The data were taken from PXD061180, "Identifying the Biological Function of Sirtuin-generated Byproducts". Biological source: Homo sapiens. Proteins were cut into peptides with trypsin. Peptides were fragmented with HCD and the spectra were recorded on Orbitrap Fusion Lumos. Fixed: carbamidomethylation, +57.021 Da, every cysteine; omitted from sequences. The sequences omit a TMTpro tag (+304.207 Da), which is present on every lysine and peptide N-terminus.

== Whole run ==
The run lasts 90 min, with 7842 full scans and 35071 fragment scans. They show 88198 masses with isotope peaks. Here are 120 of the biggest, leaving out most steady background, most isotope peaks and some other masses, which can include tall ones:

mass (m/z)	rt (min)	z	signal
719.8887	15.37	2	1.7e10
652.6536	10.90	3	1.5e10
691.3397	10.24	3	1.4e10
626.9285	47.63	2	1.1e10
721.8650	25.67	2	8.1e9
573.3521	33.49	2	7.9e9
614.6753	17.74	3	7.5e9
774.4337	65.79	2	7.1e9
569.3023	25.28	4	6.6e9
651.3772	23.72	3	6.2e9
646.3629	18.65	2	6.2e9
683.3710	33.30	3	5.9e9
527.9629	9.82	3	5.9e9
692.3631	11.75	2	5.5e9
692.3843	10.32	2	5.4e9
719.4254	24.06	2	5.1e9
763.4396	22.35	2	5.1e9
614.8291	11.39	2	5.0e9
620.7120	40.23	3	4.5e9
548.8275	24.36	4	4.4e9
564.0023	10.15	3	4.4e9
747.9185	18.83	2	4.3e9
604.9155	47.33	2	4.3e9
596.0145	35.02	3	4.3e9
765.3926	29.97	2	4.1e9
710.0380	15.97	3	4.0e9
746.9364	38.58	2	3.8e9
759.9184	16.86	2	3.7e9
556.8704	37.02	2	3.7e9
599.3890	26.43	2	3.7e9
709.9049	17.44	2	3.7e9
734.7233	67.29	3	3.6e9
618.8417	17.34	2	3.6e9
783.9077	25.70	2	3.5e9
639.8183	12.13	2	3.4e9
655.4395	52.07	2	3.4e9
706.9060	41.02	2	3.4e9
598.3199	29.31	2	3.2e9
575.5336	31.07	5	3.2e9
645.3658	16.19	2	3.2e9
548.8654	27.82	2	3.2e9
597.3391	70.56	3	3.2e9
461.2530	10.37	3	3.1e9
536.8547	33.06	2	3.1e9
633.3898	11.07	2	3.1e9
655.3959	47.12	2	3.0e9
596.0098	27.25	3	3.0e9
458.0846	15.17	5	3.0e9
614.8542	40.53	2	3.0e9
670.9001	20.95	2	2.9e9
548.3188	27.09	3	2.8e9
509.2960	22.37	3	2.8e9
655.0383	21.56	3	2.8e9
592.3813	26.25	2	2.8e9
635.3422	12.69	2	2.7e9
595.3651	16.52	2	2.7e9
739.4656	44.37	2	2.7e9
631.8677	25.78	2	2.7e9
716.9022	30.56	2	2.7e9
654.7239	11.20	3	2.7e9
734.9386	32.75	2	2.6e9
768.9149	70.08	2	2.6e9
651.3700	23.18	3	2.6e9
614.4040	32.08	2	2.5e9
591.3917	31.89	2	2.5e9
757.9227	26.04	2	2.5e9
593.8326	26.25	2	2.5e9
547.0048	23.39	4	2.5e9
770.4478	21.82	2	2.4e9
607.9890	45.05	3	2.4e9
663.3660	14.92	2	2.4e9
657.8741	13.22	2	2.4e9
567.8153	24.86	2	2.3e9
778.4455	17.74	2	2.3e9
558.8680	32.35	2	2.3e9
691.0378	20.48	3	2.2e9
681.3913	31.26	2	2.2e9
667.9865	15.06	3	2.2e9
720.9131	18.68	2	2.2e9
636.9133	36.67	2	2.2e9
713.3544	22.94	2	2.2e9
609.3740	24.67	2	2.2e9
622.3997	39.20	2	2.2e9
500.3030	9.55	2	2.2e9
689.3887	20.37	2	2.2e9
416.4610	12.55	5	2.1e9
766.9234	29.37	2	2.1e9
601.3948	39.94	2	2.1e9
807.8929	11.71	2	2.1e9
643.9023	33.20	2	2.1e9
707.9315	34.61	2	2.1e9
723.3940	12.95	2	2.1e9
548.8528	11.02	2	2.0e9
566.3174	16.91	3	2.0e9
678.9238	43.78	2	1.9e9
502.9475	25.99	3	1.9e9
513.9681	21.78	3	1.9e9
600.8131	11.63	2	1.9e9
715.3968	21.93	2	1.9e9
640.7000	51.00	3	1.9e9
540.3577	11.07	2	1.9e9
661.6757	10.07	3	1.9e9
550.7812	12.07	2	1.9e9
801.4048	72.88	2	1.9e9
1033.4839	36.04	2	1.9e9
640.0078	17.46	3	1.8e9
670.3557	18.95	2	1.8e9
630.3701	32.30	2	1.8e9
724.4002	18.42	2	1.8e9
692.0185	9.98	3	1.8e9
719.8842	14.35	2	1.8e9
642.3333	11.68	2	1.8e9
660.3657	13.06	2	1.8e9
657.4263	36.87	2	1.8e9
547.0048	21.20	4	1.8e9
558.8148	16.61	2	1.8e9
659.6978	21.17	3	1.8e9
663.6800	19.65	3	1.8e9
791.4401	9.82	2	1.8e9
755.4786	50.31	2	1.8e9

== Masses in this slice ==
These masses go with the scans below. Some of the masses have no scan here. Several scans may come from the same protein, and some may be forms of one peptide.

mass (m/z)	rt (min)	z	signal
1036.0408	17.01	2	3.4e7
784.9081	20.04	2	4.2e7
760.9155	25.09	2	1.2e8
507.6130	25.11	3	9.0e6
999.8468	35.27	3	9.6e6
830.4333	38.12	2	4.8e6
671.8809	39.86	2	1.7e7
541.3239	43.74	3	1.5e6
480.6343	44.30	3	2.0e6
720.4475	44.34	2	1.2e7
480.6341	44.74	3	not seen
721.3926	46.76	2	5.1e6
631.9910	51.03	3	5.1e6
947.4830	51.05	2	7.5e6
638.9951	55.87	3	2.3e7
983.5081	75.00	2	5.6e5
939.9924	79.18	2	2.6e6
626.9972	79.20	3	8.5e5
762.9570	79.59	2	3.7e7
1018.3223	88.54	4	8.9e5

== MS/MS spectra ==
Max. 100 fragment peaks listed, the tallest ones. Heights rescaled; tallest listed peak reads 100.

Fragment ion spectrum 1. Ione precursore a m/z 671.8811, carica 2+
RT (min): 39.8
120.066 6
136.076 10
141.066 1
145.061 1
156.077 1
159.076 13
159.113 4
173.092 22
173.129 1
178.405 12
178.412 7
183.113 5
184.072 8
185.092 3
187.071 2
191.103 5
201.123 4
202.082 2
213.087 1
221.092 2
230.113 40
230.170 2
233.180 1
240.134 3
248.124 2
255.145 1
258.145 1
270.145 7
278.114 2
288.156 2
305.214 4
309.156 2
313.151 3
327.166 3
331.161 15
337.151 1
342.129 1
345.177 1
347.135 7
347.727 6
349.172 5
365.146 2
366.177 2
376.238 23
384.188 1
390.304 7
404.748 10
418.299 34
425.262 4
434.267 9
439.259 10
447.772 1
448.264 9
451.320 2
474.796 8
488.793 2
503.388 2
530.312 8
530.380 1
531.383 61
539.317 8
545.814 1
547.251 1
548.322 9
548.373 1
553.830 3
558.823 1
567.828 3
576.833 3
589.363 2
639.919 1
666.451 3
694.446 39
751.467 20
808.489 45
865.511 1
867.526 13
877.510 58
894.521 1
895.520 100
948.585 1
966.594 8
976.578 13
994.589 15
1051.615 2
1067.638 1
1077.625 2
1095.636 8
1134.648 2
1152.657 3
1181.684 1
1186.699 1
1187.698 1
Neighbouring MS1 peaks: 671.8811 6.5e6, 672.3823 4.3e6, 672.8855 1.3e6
Ranking:
#1 IIYGGSVTGAT (prob. 99%)
Interpreted peaks: 120.066 y1 | 191.103 y2 | 248.124 y3 | 349.172 y4 | 418.299 b1 | 531.383 b2 | 694.446 b3 | 751.467 b4 | 808.489 b5 | 895.520 b6 | 994.589 b7 | 1095.636 b8 | 1152.657 b9 | 173.092 y2-H2O | 230.113 y3-H2O | 331.161 y4-H2O | 877.510 b6-H2O | 976.578 b7-H2O | 1077.625 b8-H2O | 1134.648 b9-H2O | 390.304 a1 | 503.388 a2 | 666.451 a3 | 867.526 a6 | 966.594 a7 | 1067.638 a8 | 141.066 int. TG-H2O | 145.061 int. GS | 159.076 int. TG | 173.129 int. VT-CO | 183.113 int. VT-H2O | 184.072 int. GGS-H2O | 201.123 int. VT | 202.082 int. GGS | 221.092 int. YG | 240.134 int. VTG-H2O | 258.145 int. VTG | 270.145 int. SVT-H2O | 278.114 int. YGG | 288.156 int. SVT | 345.177 int. GSVT | 365.146 int. YGGS | 136.076 imm Y | 305.214 whole tag

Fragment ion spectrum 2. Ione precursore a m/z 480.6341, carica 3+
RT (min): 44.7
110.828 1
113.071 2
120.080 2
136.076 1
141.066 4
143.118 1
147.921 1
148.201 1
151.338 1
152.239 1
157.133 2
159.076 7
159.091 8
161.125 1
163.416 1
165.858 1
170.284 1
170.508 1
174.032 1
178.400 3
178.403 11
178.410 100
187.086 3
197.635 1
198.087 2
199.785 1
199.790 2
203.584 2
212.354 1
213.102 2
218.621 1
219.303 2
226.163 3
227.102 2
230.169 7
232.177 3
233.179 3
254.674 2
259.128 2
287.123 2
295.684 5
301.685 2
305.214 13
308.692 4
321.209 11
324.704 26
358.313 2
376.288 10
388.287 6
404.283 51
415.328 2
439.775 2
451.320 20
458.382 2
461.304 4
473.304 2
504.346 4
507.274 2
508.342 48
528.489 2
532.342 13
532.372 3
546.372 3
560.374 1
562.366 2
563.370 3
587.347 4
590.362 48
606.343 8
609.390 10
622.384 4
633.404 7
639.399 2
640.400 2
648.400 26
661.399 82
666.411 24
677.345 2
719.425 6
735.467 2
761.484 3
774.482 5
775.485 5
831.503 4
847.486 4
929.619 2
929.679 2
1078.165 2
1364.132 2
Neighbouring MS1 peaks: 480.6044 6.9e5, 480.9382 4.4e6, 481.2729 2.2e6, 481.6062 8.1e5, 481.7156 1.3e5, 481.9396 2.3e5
Ranking:
#1 VWAIGTGK (prob. 99%)
Interpreted peaks: 451.320 y1 | 226.163 y1²⁺ | 508.342 y2 | 254.674 y2²⁺ | 609.390 y3 | 666.411 y4 | 404.283 b1 | 590.362 b2 | 661.399 b3 | 774.482 b4 | 831.503 b5 | 648.400 y4-H2O | 324.704 y4-H2O²⁺ | 761.484 y5-H2O | 376.288 a1 | 562.366 a2 | 633.404 a3 | 141.066 int. GT-H2O | 159.076 int. GT | 159.091 imm W | 305.214 whole tag

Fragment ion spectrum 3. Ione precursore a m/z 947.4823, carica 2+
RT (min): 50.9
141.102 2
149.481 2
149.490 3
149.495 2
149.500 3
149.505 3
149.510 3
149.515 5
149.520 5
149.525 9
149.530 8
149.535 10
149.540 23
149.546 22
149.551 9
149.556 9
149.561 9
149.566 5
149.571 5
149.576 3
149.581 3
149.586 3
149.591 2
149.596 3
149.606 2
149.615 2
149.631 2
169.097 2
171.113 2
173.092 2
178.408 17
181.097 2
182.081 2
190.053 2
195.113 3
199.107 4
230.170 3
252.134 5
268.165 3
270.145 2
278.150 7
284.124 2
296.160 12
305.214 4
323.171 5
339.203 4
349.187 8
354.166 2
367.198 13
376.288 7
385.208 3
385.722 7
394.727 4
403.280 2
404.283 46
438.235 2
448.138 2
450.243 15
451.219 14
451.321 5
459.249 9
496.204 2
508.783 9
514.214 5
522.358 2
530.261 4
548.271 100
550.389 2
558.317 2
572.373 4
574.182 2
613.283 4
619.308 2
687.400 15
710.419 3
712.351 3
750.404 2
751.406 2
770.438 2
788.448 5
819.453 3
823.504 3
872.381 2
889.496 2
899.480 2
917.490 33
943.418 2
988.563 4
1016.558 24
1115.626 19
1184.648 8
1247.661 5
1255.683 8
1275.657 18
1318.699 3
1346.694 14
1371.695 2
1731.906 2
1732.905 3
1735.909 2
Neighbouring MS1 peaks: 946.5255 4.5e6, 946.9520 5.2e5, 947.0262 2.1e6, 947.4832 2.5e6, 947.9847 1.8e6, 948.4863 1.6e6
Ranking:
#1 VPADTEVVCAPPTAY (prob. 99%)
Interpreted peaks: 182.081 y1 | 354.166 y3 | 451.219 y4 | 548.271 y5 | 619.308 y6 | 404.283 b1 | 572.373 b3 | 687.400 b4 | 788.448 b5 | 917.490 b6 | 1016.558 b7 | 1115.626 b8 | 1275.657 b9 | 1346.694 b10 | 530.261 y5-H2O | 770.438 b5-H2O | 899.480 b6-H2O | 376.288 a1 | 889.496 a6 | 988.563 a7 | 1247.661 a9 | 1318.699 a10 | 141.102 int. PA-CO | 169.097 int. PA | 171.113 int. PT-CO | 173.092 int. TA | 181.097 int. PT-H2O | 195.113 int. PP | 199.107 int. PT | 252.134 int. PTA-H2O | 270.145 int. PTA | 278.150 int. PPT-H2O | 284.124 int. PAD | 296.160 int. PPT | 367.198 int. APPT | 514.214 int. PADTE | 613.283 int. PADTEV | 305.214 whole tag

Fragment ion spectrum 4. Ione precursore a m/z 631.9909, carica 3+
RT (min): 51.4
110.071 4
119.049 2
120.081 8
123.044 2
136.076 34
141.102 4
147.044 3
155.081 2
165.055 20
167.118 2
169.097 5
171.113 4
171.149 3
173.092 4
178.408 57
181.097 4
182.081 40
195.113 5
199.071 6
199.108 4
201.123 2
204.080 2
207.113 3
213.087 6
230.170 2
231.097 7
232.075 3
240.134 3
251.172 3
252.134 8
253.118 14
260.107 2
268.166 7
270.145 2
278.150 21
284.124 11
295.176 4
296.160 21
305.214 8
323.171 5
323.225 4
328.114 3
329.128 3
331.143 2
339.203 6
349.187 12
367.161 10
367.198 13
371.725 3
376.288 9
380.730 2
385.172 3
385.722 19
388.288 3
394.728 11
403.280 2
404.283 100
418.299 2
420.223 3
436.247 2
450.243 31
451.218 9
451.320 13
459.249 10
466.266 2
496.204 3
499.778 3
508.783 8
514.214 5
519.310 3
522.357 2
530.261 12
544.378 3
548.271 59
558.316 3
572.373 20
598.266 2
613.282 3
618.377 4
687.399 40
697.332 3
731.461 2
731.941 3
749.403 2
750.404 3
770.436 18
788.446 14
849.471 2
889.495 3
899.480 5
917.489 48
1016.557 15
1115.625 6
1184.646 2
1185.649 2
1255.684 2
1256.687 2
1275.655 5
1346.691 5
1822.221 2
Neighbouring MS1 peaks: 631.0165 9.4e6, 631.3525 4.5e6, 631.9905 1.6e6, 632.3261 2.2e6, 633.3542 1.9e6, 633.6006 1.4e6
Same neutral mass as scan 3, in a different charge state and at about the same time. The peaks in common include scan 3's b6, b7, b8, b9, b10, y1, y4 and y5.
Ranking:
#1 VPADTEVVCAPPTAY (prob. 99%)
Interpreted peaks: 182.081 y1 | 253.118 y2 | 451.218 y4 | 548.271 y5 | 404.283 b1 | 572.373 b3 | 687.399 b4 | 788.446 b5 | 917.489 b6 | 1016.557 b7 | 1115.625 b8 | 1275.655 b9 | 1346.691 b10 | 530.261 y5-H2O | 770.436 b5-H2O | 899.480 b6-H2O | 376.288 a1 | 544.378 a3 | 889.495 a6 | 141.102 int. PA-CO | 155.081 int. TA-H2O | 167.118 int. PP-CO | 169.097 int. PA | 171.113 int. PT-CO | 173.092 int. TA | 181.097 int. PT-H2O | 195.113 int. PP | 199.108 int. PT | 204.080 int. CA-CO | 213.087 int. TE-H2O | 231.097 int. TE | 232.075 int. CA | 252.134 int. PTA-H2O | 260.107 int. VC | 270.145 int. PTA | 278.150 int. PPT-H2O | 284.124 int. PAD | 296.160 int. PPT | 329.128 int. CAP | 331.143 int. VCA | 367.198 int. APPT | 385.172 int. PADT | 514.214 int. PADTE | 613.282 int. PADTEV | 136.076 imm Y | 305.214 whole tag

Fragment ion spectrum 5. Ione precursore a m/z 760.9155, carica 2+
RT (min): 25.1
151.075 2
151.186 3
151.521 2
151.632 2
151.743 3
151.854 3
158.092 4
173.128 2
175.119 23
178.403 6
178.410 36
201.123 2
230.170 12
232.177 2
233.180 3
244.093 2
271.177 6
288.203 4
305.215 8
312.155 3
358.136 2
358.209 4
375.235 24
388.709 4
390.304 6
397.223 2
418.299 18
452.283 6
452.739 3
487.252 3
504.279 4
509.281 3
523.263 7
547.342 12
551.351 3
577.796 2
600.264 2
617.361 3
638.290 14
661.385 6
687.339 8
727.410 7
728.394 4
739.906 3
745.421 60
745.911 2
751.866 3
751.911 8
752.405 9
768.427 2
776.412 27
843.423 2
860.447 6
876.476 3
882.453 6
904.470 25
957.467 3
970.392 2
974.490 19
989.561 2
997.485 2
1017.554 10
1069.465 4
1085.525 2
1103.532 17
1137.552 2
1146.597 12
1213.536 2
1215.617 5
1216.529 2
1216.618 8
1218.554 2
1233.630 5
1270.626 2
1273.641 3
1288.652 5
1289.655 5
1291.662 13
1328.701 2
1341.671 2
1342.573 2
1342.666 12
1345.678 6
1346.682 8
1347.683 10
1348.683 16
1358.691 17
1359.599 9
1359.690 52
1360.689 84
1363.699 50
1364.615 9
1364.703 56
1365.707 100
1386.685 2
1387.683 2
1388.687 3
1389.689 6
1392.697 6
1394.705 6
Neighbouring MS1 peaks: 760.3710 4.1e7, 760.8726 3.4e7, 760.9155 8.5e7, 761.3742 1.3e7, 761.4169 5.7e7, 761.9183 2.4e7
Ranking:
#1 LENDQIESLR (prob. 99%)
Interpreted peaks: 175.119 y1 | 288.203 y2 | 375.235 y3 | 504.279 y4 | 617.361 y5 | 745.421 y6 | 860.447 y7 | 974.490 y8 | 1103.532 y9 | 418.299 b1 | 547.342 b2 | 661.385 b3 | 776.412 b4 | 904.470 b5 | 1017.554 b6 | 1146.597 b7 | 1233.630 b8 | 158.092 y1-NH3 | 271.177 y2-NH3 | 358.209 y3-NH3 | 487.252 y4-NH3 | 727.410 y6-H2O | 728.394 y6-NH3 | 843.423 y7-NH3 | 957.467 y8-NH3 | 1085.525 y9-H2O | 1215.617 b8-H2O | 1328.701 b9-H2O | 390.304 a1 | 876.476 a5 | 989.561 a6 | 751.911 precursor-H2O²⁺ | 752.405 precursor-NH3²⁺ | 358.136 int. NDQ | 305.215 whole tag

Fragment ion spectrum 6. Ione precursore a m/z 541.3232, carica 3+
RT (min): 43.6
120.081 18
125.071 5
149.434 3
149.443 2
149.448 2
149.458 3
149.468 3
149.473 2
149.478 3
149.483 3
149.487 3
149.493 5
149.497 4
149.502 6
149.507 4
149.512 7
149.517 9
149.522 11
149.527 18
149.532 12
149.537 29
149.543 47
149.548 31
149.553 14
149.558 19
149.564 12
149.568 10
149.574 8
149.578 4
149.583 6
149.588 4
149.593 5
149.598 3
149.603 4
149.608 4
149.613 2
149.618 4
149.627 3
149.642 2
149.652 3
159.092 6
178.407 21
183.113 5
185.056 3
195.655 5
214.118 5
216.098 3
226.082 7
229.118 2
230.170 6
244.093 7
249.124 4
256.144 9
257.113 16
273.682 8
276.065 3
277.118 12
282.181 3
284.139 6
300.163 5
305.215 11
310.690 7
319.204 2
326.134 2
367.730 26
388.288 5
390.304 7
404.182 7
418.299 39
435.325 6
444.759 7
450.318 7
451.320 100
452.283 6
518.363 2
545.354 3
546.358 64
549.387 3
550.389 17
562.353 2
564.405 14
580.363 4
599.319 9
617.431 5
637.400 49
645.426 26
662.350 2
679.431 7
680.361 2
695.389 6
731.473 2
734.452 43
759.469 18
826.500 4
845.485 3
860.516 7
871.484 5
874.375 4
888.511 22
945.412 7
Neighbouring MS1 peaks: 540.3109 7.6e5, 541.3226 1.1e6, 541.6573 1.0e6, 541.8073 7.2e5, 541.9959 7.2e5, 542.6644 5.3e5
Ranking:
#1 IQVNEPWK (prob. 99%)
Interpreted peaks: 451.320 y1 | 637.400 y2 | 319.204 y2²⁺ | 734.452 y3 | 367.730 y3²⁺ | 418.299 b1 | 546.358 b2 | 645.426 b3 | 759.469 b4 | 888.511 b5 | 310.690 y2-NH3²⁺ | 845.485 y4-H2O | 871.484 b5-NH3 | 390.304 a1 | 518.363 a2 | 617.431 a3 | 731.473 a4 | 860.516 a5 | 214.118 int. VN | 216.098 int. NE-CO | 226.082 int. NE-H2O | 244.093 int. NE | 256.144 int. PW-CO | 284.139 int. PW | 159.092 imm W | 305.215 whole tag

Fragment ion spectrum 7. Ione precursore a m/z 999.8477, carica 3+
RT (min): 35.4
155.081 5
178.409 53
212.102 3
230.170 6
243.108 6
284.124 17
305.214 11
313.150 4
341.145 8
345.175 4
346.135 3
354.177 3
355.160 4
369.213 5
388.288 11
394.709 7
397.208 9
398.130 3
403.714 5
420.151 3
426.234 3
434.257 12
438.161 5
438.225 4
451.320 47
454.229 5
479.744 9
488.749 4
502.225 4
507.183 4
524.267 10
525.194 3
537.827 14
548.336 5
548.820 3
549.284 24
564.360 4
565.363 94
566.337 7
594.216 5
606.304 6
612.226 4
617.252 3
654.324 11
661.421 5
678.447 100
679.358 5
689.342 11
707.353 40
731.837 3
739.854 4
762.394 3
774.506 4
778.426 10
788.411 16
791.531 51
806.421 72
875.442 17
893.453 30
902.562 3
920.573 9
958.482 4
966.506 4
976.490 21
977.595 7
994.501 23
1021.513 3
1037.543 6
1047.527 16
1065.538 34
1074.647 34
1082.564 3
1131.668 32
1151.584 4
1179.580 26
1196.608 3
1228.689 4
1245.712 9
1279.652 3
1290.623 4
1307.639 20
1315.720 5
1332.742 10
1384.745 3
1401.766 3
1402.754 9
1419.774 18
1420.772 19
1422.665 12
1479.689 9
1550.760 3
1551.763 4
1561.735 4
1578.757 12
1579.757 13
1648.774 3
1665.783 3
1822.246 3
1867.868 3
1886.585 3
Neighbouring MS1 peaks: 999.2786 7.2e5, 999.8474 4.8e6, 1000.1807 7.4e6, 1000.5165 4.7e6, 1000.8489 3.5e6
Ranking:
#1 EDGTVSTANQN[+0.9840]GVSSNGPGEILNK (prob. 99%)
Interpreted peaks: 451.320 y1 | 565.363 y2 | 678.447 y3 | 791.531 y4 | 920.573 y5 | 977.595 y6 | 1074.647 y7 | 537.827 y7²⁺ | 1131.668 y8 | 566.337 y8²⁺ | 1245.712 y9 | 1332.742 y10 | 1419.774 y11 | 1196.608 y21²⁺ | 434.257 b1 | 549.284 b2 | 606.304 b3 | 707.353 b4 | 806.421 b5 | 893.453 b6 | 994.501 b7 | 1065.538 b8 | 1179.580 b9 | 1307.639 b10 | 1422.665 b11 | 1479.689 b12 | 1578.757 b13 | 1665.783 b14 | 548.336 y2-NH3 | 661.421 y3-NH3 | 774.506 y4-NH3 | 902.562 y5-H2O | 1228.689 y9-NH3 | 1315.720 y10-NH3 | 1401.766 y11-H2O | 1402.754 y11-NH3 | 958.482 y16-NH3²⁺ | 689.342 b4-H2O | 788.411 b5-H2O | 875.442 b6-H2O | 976.490 b7-H2O | 1047.527 b8-H2O | 1290.623 b10-NH3 | 1561.735 b13-NH3 | 1648.774 b14-NH3 | 679.358 a4 | 778.426 a5 | 966.506 a7 | 1037.543 a8 | 1151.584 a9 | 1279.652 a10 | 1550.760 a13 | 155.081 int. GP | 212.102 int. GPG | 243.108 int. NQ | 284.124 int. PGE | 341.145 int. GPGE | 345.175 int. GTVS | 346.135 int. SSNG | 397.208 int. PGEI | 305.214 whole tag | 1420.772 y11+i | 1551.763 a13+i | 1579.757 b13+i

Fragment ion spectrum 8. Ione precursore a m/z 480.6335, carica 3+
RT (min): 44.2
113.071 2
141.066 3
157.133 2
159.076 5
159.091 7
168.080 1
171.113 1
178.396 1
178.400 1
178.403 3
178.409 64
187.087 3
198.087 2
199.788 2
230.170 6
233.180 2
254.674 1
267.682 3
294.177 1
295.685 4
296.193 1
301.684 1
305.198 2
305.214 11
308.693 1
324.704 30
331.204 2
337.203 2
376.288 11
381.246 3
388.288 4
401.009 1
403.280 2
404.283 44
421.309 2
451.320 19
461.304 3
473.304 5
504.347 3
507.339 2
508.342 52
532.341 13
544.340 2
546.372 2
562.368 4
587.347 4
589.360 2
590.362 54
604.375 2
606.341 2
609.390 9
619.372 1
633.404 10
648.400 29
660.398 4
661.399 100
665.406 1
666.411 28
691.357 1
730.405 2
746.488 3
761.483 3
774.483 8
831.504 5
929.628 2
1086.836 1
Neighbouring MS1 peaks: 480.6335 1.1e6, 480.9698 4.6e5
The same precursor as scan 2. Recurring here: that scan's b3, b4, b5, y1, y2, y2²⁺, y3 and y4.
Ranking:
#1 VWAIGTGK (prob. 99%)
Interpreted peaks: 451.320 y1 | 508.342 y2 | 254.674 y2²⁺ | 609.390 y3 | 305.198 y3²⁺ | 666.411 y4 | 404.283 b1 | 590.362 b2 | 661.399 b3 | 774.483 b4 | 831.504 b5 | 296.193 y3-H2O²⁺ | 648.400 y4-H2O | 324.704 y4-H2O²⁺ | 761.483 y5-H2O | 381.246 y5-H2O²⁺ | 376.288 a1 | 562.368 a2 | 633.404 a3 | 746.488 a4 | 141.066 int. GT-H2O | 159.076 int. GT | 171.113 int. IG | 159.091 imm W | 305.214 whole tag

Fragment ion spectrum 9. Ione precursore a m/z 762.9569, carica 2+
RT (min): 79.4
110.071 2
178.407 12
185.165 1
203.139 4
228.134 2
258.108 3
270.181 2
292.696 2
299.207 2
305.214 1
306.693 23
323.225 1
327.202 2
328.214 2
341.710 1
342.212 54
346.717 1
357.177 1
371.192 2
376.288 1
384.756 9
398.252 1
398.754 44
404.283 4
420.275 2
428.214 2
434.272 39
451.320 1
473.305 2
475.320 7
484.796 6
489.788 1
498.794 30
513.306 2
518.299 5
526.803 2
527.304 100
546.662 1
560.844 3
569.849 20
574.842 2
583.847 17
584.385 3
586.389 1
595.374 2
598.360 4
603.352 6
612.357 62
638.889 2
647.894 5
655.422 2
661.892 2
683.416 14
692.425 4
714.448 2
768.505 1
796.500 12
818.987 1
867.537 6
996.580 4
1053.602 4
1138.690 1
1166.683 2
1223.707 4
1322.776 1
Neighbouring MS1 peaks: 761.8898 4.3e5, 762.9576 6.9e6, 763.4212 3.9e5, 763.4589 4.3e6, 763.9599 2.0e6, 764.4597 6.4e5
Ranking:
#1 VAHALAEGLGVIA (prob. 99%)
Interpreted peaks: 203.139 y2 | 404.283 b1 | 475.320 b2 | 683.416 b4 | 796.500 b5 | 867.537 b6 | 434.272 b6²⁺ | 996.580 b7 | 498.794 b7²⁺ | 1053.602 b8 | 527.304 b8²⁺ | 1166.683 b9 | 583.847 b9²⁺ | 1223.707 b10 | 612.357 b10²⁺ | 1322.776 b11 | 661.892 b11²⁺ | 489.788 b7-H2O²⁺ | 518.299 b8-H2O²⁺ | 574.842 b9-H2O²⁺ | 603.352 b10-H2O²⁺ | 376.288 a1 | 584.385 a3 | 655.422 a4 | 768.505 a5 | 1138.690 a9 | 228.134 int. GLG | 258.108 int. AEG | 270.181 int. LGV | 327.202 int. GLGV | 357.177 int. EGLG | 371.192 int. LAEG | 110.071 imm H | 305.214 whole tag

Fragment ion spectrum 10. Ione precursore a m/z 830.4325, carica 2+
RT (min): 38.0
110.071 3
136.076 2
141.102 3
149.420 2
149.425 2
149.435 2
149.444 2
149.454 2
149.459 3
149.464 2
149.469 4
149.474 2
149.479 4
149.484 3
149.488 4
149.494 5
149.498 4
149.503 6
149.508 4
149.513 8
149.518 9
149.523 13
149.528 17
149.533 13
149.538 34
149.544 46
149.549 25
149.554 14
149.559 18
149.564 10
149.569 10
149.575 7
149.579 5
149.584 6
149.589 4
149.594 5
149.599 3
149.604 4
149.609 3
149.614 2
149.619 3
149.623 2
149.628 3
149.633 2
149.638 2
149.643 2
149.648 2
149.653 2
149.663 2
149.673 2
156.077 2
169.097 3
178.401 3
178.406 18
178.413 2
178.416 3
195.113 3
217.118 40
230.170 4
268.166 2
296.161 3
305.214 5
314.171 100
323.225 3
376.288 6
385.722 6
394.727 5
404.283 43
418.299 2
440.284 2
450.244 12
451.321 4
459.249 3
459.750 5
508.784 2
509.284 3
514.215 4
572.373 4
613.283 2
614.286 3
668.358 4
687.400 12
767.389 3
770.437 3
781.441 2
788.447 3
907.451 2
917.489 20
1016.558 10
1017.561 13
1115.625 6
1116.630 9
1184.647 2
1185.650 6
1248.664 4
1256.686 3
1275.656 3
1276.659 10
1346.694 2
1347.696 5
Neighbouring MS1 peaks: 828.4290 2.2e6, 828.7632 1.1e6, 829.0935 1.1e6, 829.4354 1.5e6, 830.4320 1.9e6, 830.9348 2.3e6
Against scan 3, this peptide measures about 234.10 Da lighter. Shared peaks include that scan's b3, b4, b5, b6, b7, b8, b9 and b10. Shifted by that mass: scan 3's y4 to 217.118 (y2 here), y5 to 314.171 (y3 here).
Ranking:
#1 VPADTEVVCAPPT (prob. 99%)
Interpreted peaks: 217.118 y2 | 314.171 y3 | 404.283 b1 | 572.373 b3 | 687.400 b4 | 788.447 b5 | 917.489 b6 | 1016.558 b7 | 1115.625 b8 | 1275.656 b9 | 1346.694 b10 | 296.161 y3-H2O | 770.437 b5-H2O | 376.288 a1 | 514.215 int. PADTE | 613.283 int. PADTEV | 305.214 whole tag

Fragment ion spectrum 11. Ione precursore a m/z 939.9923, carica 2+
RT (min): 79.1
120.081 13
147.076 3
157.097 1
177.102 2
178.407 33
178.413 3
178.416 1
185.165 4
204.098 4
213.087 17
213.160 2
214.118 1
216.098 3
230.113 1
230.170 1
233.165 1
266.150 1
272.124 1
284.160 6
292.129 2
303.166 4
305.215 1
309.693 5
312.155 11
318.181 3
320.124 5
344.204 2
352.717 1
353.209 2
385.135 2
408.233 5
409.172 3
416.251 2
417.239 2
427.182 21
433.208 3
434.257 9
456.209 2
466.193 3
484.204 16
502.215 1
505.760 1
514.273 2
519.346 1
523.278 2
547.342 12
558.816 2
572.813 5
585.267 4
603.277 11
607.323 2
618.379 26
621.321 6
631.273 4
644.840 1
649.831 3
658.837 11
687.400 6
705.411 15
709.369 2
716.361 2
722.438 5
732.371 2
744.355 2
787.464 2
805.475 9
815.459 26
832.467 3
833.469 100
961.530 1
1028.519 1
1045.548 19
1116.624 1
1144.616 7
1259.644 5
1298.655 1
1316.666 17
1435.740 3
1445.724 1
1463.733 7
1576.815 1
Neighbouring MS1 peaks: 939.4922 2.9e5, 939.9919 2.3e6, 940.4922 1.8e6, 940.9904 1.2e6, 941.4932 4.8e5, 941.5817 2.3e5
Ranking:
#1 ELASQPDVDGFLVGGA (prob. 99%)
Interpreted peaks: 147.076 y2 | 204.098 y3 | 303.166 y4 | 416.251 y5 | 1445.724 y15 | 434.257 b1 | 547.342 b2 | 618.379 b3 | 705.411 b4 | 833.469 b5 | 1045.548 b7 | 1144.616 b8 | 1259.644 b9 | 1316.666 b10 | 1463.733 b11 | 1576.815 b12 | 687.400 b4-H2O | 815.459 b5-H2O | 1028.519 b7-NH3 | 1298.655 b10-H2O | 519.346 a2 | 805.475 a5 | 1116.624 a8 | 1435.740 a11 | 157.097 int. VG | 185.165 int. LV-CO | 213.087 int. PD | 213.160 int. LV | 214.118 int. VGG | 216.098 int. SQ | 272.124 int. VDG | 312.155 int. PDV | 318.181 int. GFL | 320.124 int. DGF | 427.182 int. PDVD | 433.208 int. DGFL | 484.204 int. PDVDG | 631.273 int. PDVDGF | 120.081 imm F | 305.215 whole tag

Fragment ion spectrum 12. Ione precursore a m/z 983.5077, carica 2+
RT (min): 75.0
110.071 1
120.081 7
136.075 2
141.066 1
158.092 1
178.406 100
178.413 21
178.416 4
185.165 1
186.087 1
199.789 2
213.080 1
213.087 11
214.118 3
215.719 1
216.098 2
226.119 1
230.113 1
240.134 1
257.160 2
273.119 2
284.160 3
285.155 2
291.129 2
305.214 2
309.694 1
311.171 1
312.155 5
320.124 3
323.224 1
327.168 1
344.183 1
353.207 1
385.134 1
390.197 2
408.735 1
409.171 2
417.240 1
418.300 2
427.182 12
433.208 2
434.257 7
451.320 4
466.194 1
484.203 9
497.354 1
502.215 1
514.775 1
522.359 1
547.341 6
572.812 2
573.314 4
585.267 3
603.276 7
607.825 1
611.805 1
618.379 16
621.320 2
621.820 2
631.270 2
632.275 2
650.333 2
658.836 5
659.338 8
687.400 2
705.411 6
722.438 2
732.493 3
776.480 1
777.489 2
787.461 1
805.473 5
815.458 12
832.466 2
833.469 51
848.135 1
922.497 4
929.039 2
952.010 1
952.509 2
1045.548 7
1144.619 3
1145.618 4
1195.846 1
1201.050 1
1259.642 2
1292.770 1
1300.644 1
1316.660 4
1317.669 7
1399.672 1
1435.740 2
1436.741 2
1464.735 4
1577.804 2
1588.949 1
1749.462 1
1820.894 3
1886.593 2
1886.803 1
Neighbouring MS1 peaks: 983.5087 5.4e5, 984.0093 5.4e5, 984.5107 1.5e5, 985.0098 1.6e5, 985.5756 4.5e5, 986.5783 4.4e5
Compared with scan 11, this peptide measures about 87.03 Da heavier. The peaks in common include scan 11's b2, b3, b4, b5, b7, b8, b9 and b10. Moved by the same mass: scan 11's y3 to 291.129 (y4 here), y4 to 390.197 (y5 here).
Ranking:
#1 ELASQPDVDGFLVGGAS (prob. 99%)
Interpreted peaks: 291.129 y4 | 390.197 y5 | 434.257 b1 | 547.341 b2 | 618.379 b3 | 705.411 b4 | 833.469 b5 | 1045.548 b7 | 1144.619 b8 | 1259.642 b9 | 1316.660 b10 | 216.098 y3-H2O | 273.119 y4-H2O | 687.400 b4-H2O | 815.458 b5-H2O | 805.473 a5 | 186.087 int. GGA | 214.118 int. VGG | 285.155 int. VGGA | 312.155 int. PDV | 320.124 int. DGF | 427.182 int. PDVD | 433.208 int. DGFL | 484.203 int. PDVDG | 631.270 int. PDVDGF | 120.081 imm F | 305.214 whole tag

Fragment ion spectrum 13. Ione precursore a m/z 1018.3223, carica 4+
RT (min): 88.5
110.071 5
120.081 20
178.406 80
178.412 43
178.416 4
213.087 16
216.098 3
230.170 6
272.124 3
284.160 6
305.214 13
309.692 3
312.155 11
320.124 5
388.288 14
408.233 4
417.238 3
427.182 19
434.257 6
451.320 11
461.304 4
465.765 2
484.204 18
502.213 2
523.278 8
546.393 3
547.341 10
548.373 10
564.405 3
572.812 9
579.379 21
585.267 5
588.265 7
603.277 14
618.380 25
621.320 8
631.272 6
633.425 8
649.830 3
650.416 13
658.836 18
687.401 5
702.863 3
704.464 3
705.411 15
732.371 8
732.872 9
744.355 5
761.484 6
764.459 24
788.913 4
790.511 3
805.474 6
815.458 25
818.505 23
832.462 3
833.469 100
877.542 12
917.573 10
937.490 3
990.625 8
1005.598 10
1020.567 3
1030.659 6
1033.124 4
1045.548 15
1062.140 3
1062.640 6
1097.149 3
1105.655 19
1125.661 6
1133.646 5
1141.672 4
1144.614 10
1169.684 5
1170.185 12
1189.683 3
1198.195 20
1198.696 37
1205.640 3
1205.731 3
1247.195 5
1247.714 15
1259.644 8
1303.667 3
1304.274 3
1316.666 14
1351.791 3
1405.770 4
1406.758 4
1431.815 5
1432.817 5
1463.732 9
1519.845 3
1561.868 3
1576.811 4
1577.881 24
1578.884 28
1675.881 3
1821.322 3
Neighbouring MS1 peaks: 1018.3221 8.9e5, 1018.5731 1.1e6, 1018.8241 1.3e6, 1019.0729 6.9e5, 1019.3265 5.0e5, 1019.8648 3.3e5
Compared with scan 12, the neutral mass is about 2104.26 Da heavier. Recurring here: scan 12's b2, b3, b4, b5, b7, b8, b9 and b10.
Ranking:
#1 ELASQPDVDGFLVGGASLKPEFVDIINAKQ (prob. 99%)
Interpreted peaks: 579.379 y2 | 650.416 y3 | 764.459 y4 | 877.542 y5 | 990.625 y6 | 1105.655 y7 | 1351.791 y9 | 1577.881 y11 | 1005.598 y12²⁺ | 1062.140 y13²⁺ | 1169.684 y16²⁺ | 1198.195 y17²⁺ | 1304.274 y19²⁺ | 434.257 b1 | 547.341 b2 | 618.380 b3 | 705.411 b4 | 833.469 b5 | 1045.548 b7 | 1144.614 b8 | 1259.644 b9 | 1316.666 b10 | 1463.732 b11 | 1576.811 b12 | 1675.881 b13 | 1247.195 b19²⁺ | 1097.149 y14-NH3²⁺ | 1189.683 y17-NH3²⁺ | 1561.868 y24-H2O²⁺ | 687.401 b4-H2O | 815.458 b5-H2O | 805.474 a5 | 213.087 int. PD | 216.098 int. SQ | 272.124 int. VDG | 312.155 int. PDV | 320.124 int. DGF | 427.182 int. PDVD | 484.204 int. PDVDG | 546.393 int. LK | 588.265 int. PEFVD | 631.272 int. PDVDGF | 633.425 int. SLK | 704.464 int. ASLK | 120.081 imm F | 305.214 whole tag | 1062.640 y13²⁺+i | 1170.185 y16²⁺+i | 1198.696 y17²⁺+i | 1578.884 y11+i

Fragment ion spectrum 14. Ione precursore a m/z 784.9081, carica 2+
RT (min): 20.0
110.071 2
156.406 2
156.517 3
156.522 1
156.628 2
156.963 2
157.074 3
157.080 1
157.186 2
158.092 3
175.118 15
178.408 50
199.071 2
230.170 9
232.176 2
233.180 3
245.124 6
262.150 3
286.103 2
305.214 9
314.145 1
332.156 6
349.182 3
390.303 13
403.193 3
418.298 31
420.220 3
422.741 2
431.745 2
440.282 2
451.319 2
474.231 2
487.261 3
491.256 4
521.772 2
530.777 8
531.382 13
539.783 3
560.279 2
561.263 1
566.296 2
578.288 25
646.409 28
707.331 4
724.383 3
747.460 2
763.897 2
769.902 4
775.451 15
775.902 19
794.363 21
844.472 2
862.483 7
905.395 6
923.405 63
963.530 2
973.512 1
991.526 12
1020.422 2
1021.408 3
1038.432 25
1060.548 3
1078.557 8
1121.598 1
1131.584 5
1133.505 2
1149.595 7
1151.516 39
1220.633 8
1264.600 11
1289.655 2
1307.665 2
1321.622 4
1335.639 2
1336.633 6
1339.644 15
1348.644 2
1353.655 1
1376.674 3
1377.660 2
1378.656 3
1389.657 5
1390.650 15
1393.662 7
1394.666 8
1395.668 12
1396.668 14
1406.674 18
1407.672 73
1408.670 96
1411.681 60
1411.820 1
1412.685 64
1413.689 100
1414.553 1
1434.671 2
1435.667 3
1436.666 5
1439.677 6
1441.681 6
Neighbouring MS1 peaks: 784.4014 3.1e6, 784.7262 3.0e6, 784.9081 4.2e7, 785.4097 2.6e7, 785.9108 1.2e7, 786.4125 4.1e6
Ranking:
#1 LLDESESAASSR (prob. 99%)
Interpreted peaks: 175.118 y1 | 262.150 y2 | 349.182 y3 | 420.220 y4 | 491.256 y5 | 578.288 y6 | 707.331 y7 | 794.363 y8 | 923.405 y9 | 1038.432 y10 | 1151.516 y11 | 418.298 b1 | 531.382 b2 | 646.409 b3 | 775.451 b4 | 862.483 b5 | 991.526 b6 | 1078.557 b7 | 1149.595 b8 | 1220.633 b9 | 1307.665 b10 | 158.092 y1-NH3 | 245.124 y2-NH3 | 332.156 y3-NH3 | 403.193 y4-NH3 | 474.231 y5-NH3 | 560.279 y6-H2O | 561.263 y6-NH3 | 905.395 y9-H2O | 1020.422 y10-H2O | 1021.408 y10-NH3 | 1133.505 y11-H2O | 844.472 b5-H2O | 973.512 b6-H2O | 1060.548 b7-H2O | 1131.584 b8-H2O | 1289.655 b10-H2O | 1376.674 b11-H2O | 390.303 a1 | 747.460 a4 | 963.530 a6 | 1121.598 a8 | 775.902 precursor-H2O²⁺ | 305.214 whole tag

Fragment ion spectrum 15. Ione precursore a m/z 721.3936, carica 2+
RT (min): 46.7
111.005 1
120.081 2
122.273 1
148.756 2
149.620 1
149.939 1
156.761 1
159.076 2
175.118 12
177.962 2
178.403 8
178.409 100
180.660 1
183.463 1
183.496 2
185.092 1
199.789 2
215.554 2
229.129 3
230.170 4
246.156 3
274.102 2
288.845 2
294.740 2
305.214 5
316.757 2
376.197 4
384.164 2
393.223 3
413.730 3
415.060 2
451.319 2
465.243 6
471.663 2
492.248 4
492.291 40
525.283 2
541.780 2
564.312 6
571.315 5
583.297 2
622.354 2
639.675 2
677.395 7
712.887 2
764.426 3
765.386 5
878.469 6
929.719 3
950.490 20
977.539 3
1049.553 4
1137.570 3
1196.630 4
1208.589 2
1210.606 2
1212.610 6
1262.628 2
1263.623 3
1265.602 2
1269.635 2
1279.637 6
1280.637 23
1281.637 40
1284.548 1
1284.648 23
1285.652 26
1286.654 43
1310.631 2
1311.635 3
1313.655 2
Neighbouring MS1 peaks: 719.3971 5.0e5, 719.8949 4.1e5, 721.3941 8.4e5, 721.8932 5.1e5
Ranking:
#1 CVLSADVFAR (prob. 99%)
Interpreted peaks: 175.118 y1 | 246.156 y2 | 393.223 y3 | 492.291 y4 | 765.386 y7 | 878.469 y8 | 977.539 y9 | 465.243 b1 | 564.312 b2 | 677.395 b3 | 764.426 b4 | 950.490 b6 | 1049.553 b7 | 1196.630 b8 | 229.129 y2-NH3 | 376.197 y3-NH3 | 274.102 int. SAD | 120.081 imm F | 305.214 whole tag

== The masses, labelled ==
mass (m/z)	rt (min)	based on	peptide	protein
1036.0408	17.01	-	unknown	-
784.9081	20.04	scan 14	LLDESESAASSR	MIER1
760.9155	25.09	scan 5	LENDQIESLR	MARS1
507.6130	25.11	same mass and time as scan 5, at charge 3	LENDQIESLR	MARS1
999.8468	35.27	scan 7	EDGTVSTANQN[+0.9840]GVSSNGPGEILNK	MIER1
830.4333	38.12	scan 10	VPADTEVVCAPPT	TPI1
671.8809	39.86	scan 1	IIYGGSVTGAT	TPI1
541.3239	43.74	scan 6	IQVNEPWK	MARS1
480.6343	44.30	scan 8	VWAIGTGK	TPI1
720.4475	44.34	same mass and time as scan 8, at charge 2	VWAIGTGK	TPI1
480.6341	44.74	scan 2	VWAIGTGK	TPI1
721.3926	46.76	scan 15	CVLSADVFAR	MARS1
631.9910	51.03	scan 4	VPADTEVVCAPPTAY	TPI1
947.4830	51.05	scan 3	VPADTEVVCAPPTAY	TPI1
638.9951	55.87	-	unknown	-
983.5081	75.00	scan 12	ELASQPDVDGFLVGGAS	TPI1
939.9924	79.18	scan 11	ELASQPDVDGFLVGGA	TPI1
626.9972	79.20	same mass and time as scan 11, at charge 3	ELASQPDVDGFLVGGA	TPI1
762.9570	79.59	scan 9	VAHALAEGLGVIA	TPI1
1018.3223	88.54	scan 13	ELASQPDVDGFLVGGASLKPEFVDIINAKQ	TPI1

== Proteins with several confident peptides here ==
- Scans 1, 2, 3, 4, 8, 9, 10, 11, 12 and 13: 8 peptides of Triosephosphate isomerase (TPI1, P60174). These scans cover residues 34-48, 114-126, 168-175, 207-217 and 220-249 of its 249 residues.
- Scans 5, 6 and 15: 3 peptides of Methionine--tRNA ligase, cytoplasmic (MARS1, P56192). These scans cover residues 287-296, 719-726 and 805-814 of its 900 residues.
- Scans 7 and 14: 2 peptides of Mesoderm induction early response protein 1 (MIER1, Q8N108). These scans cover residues 363-374 and 393-416 of its 512 residues.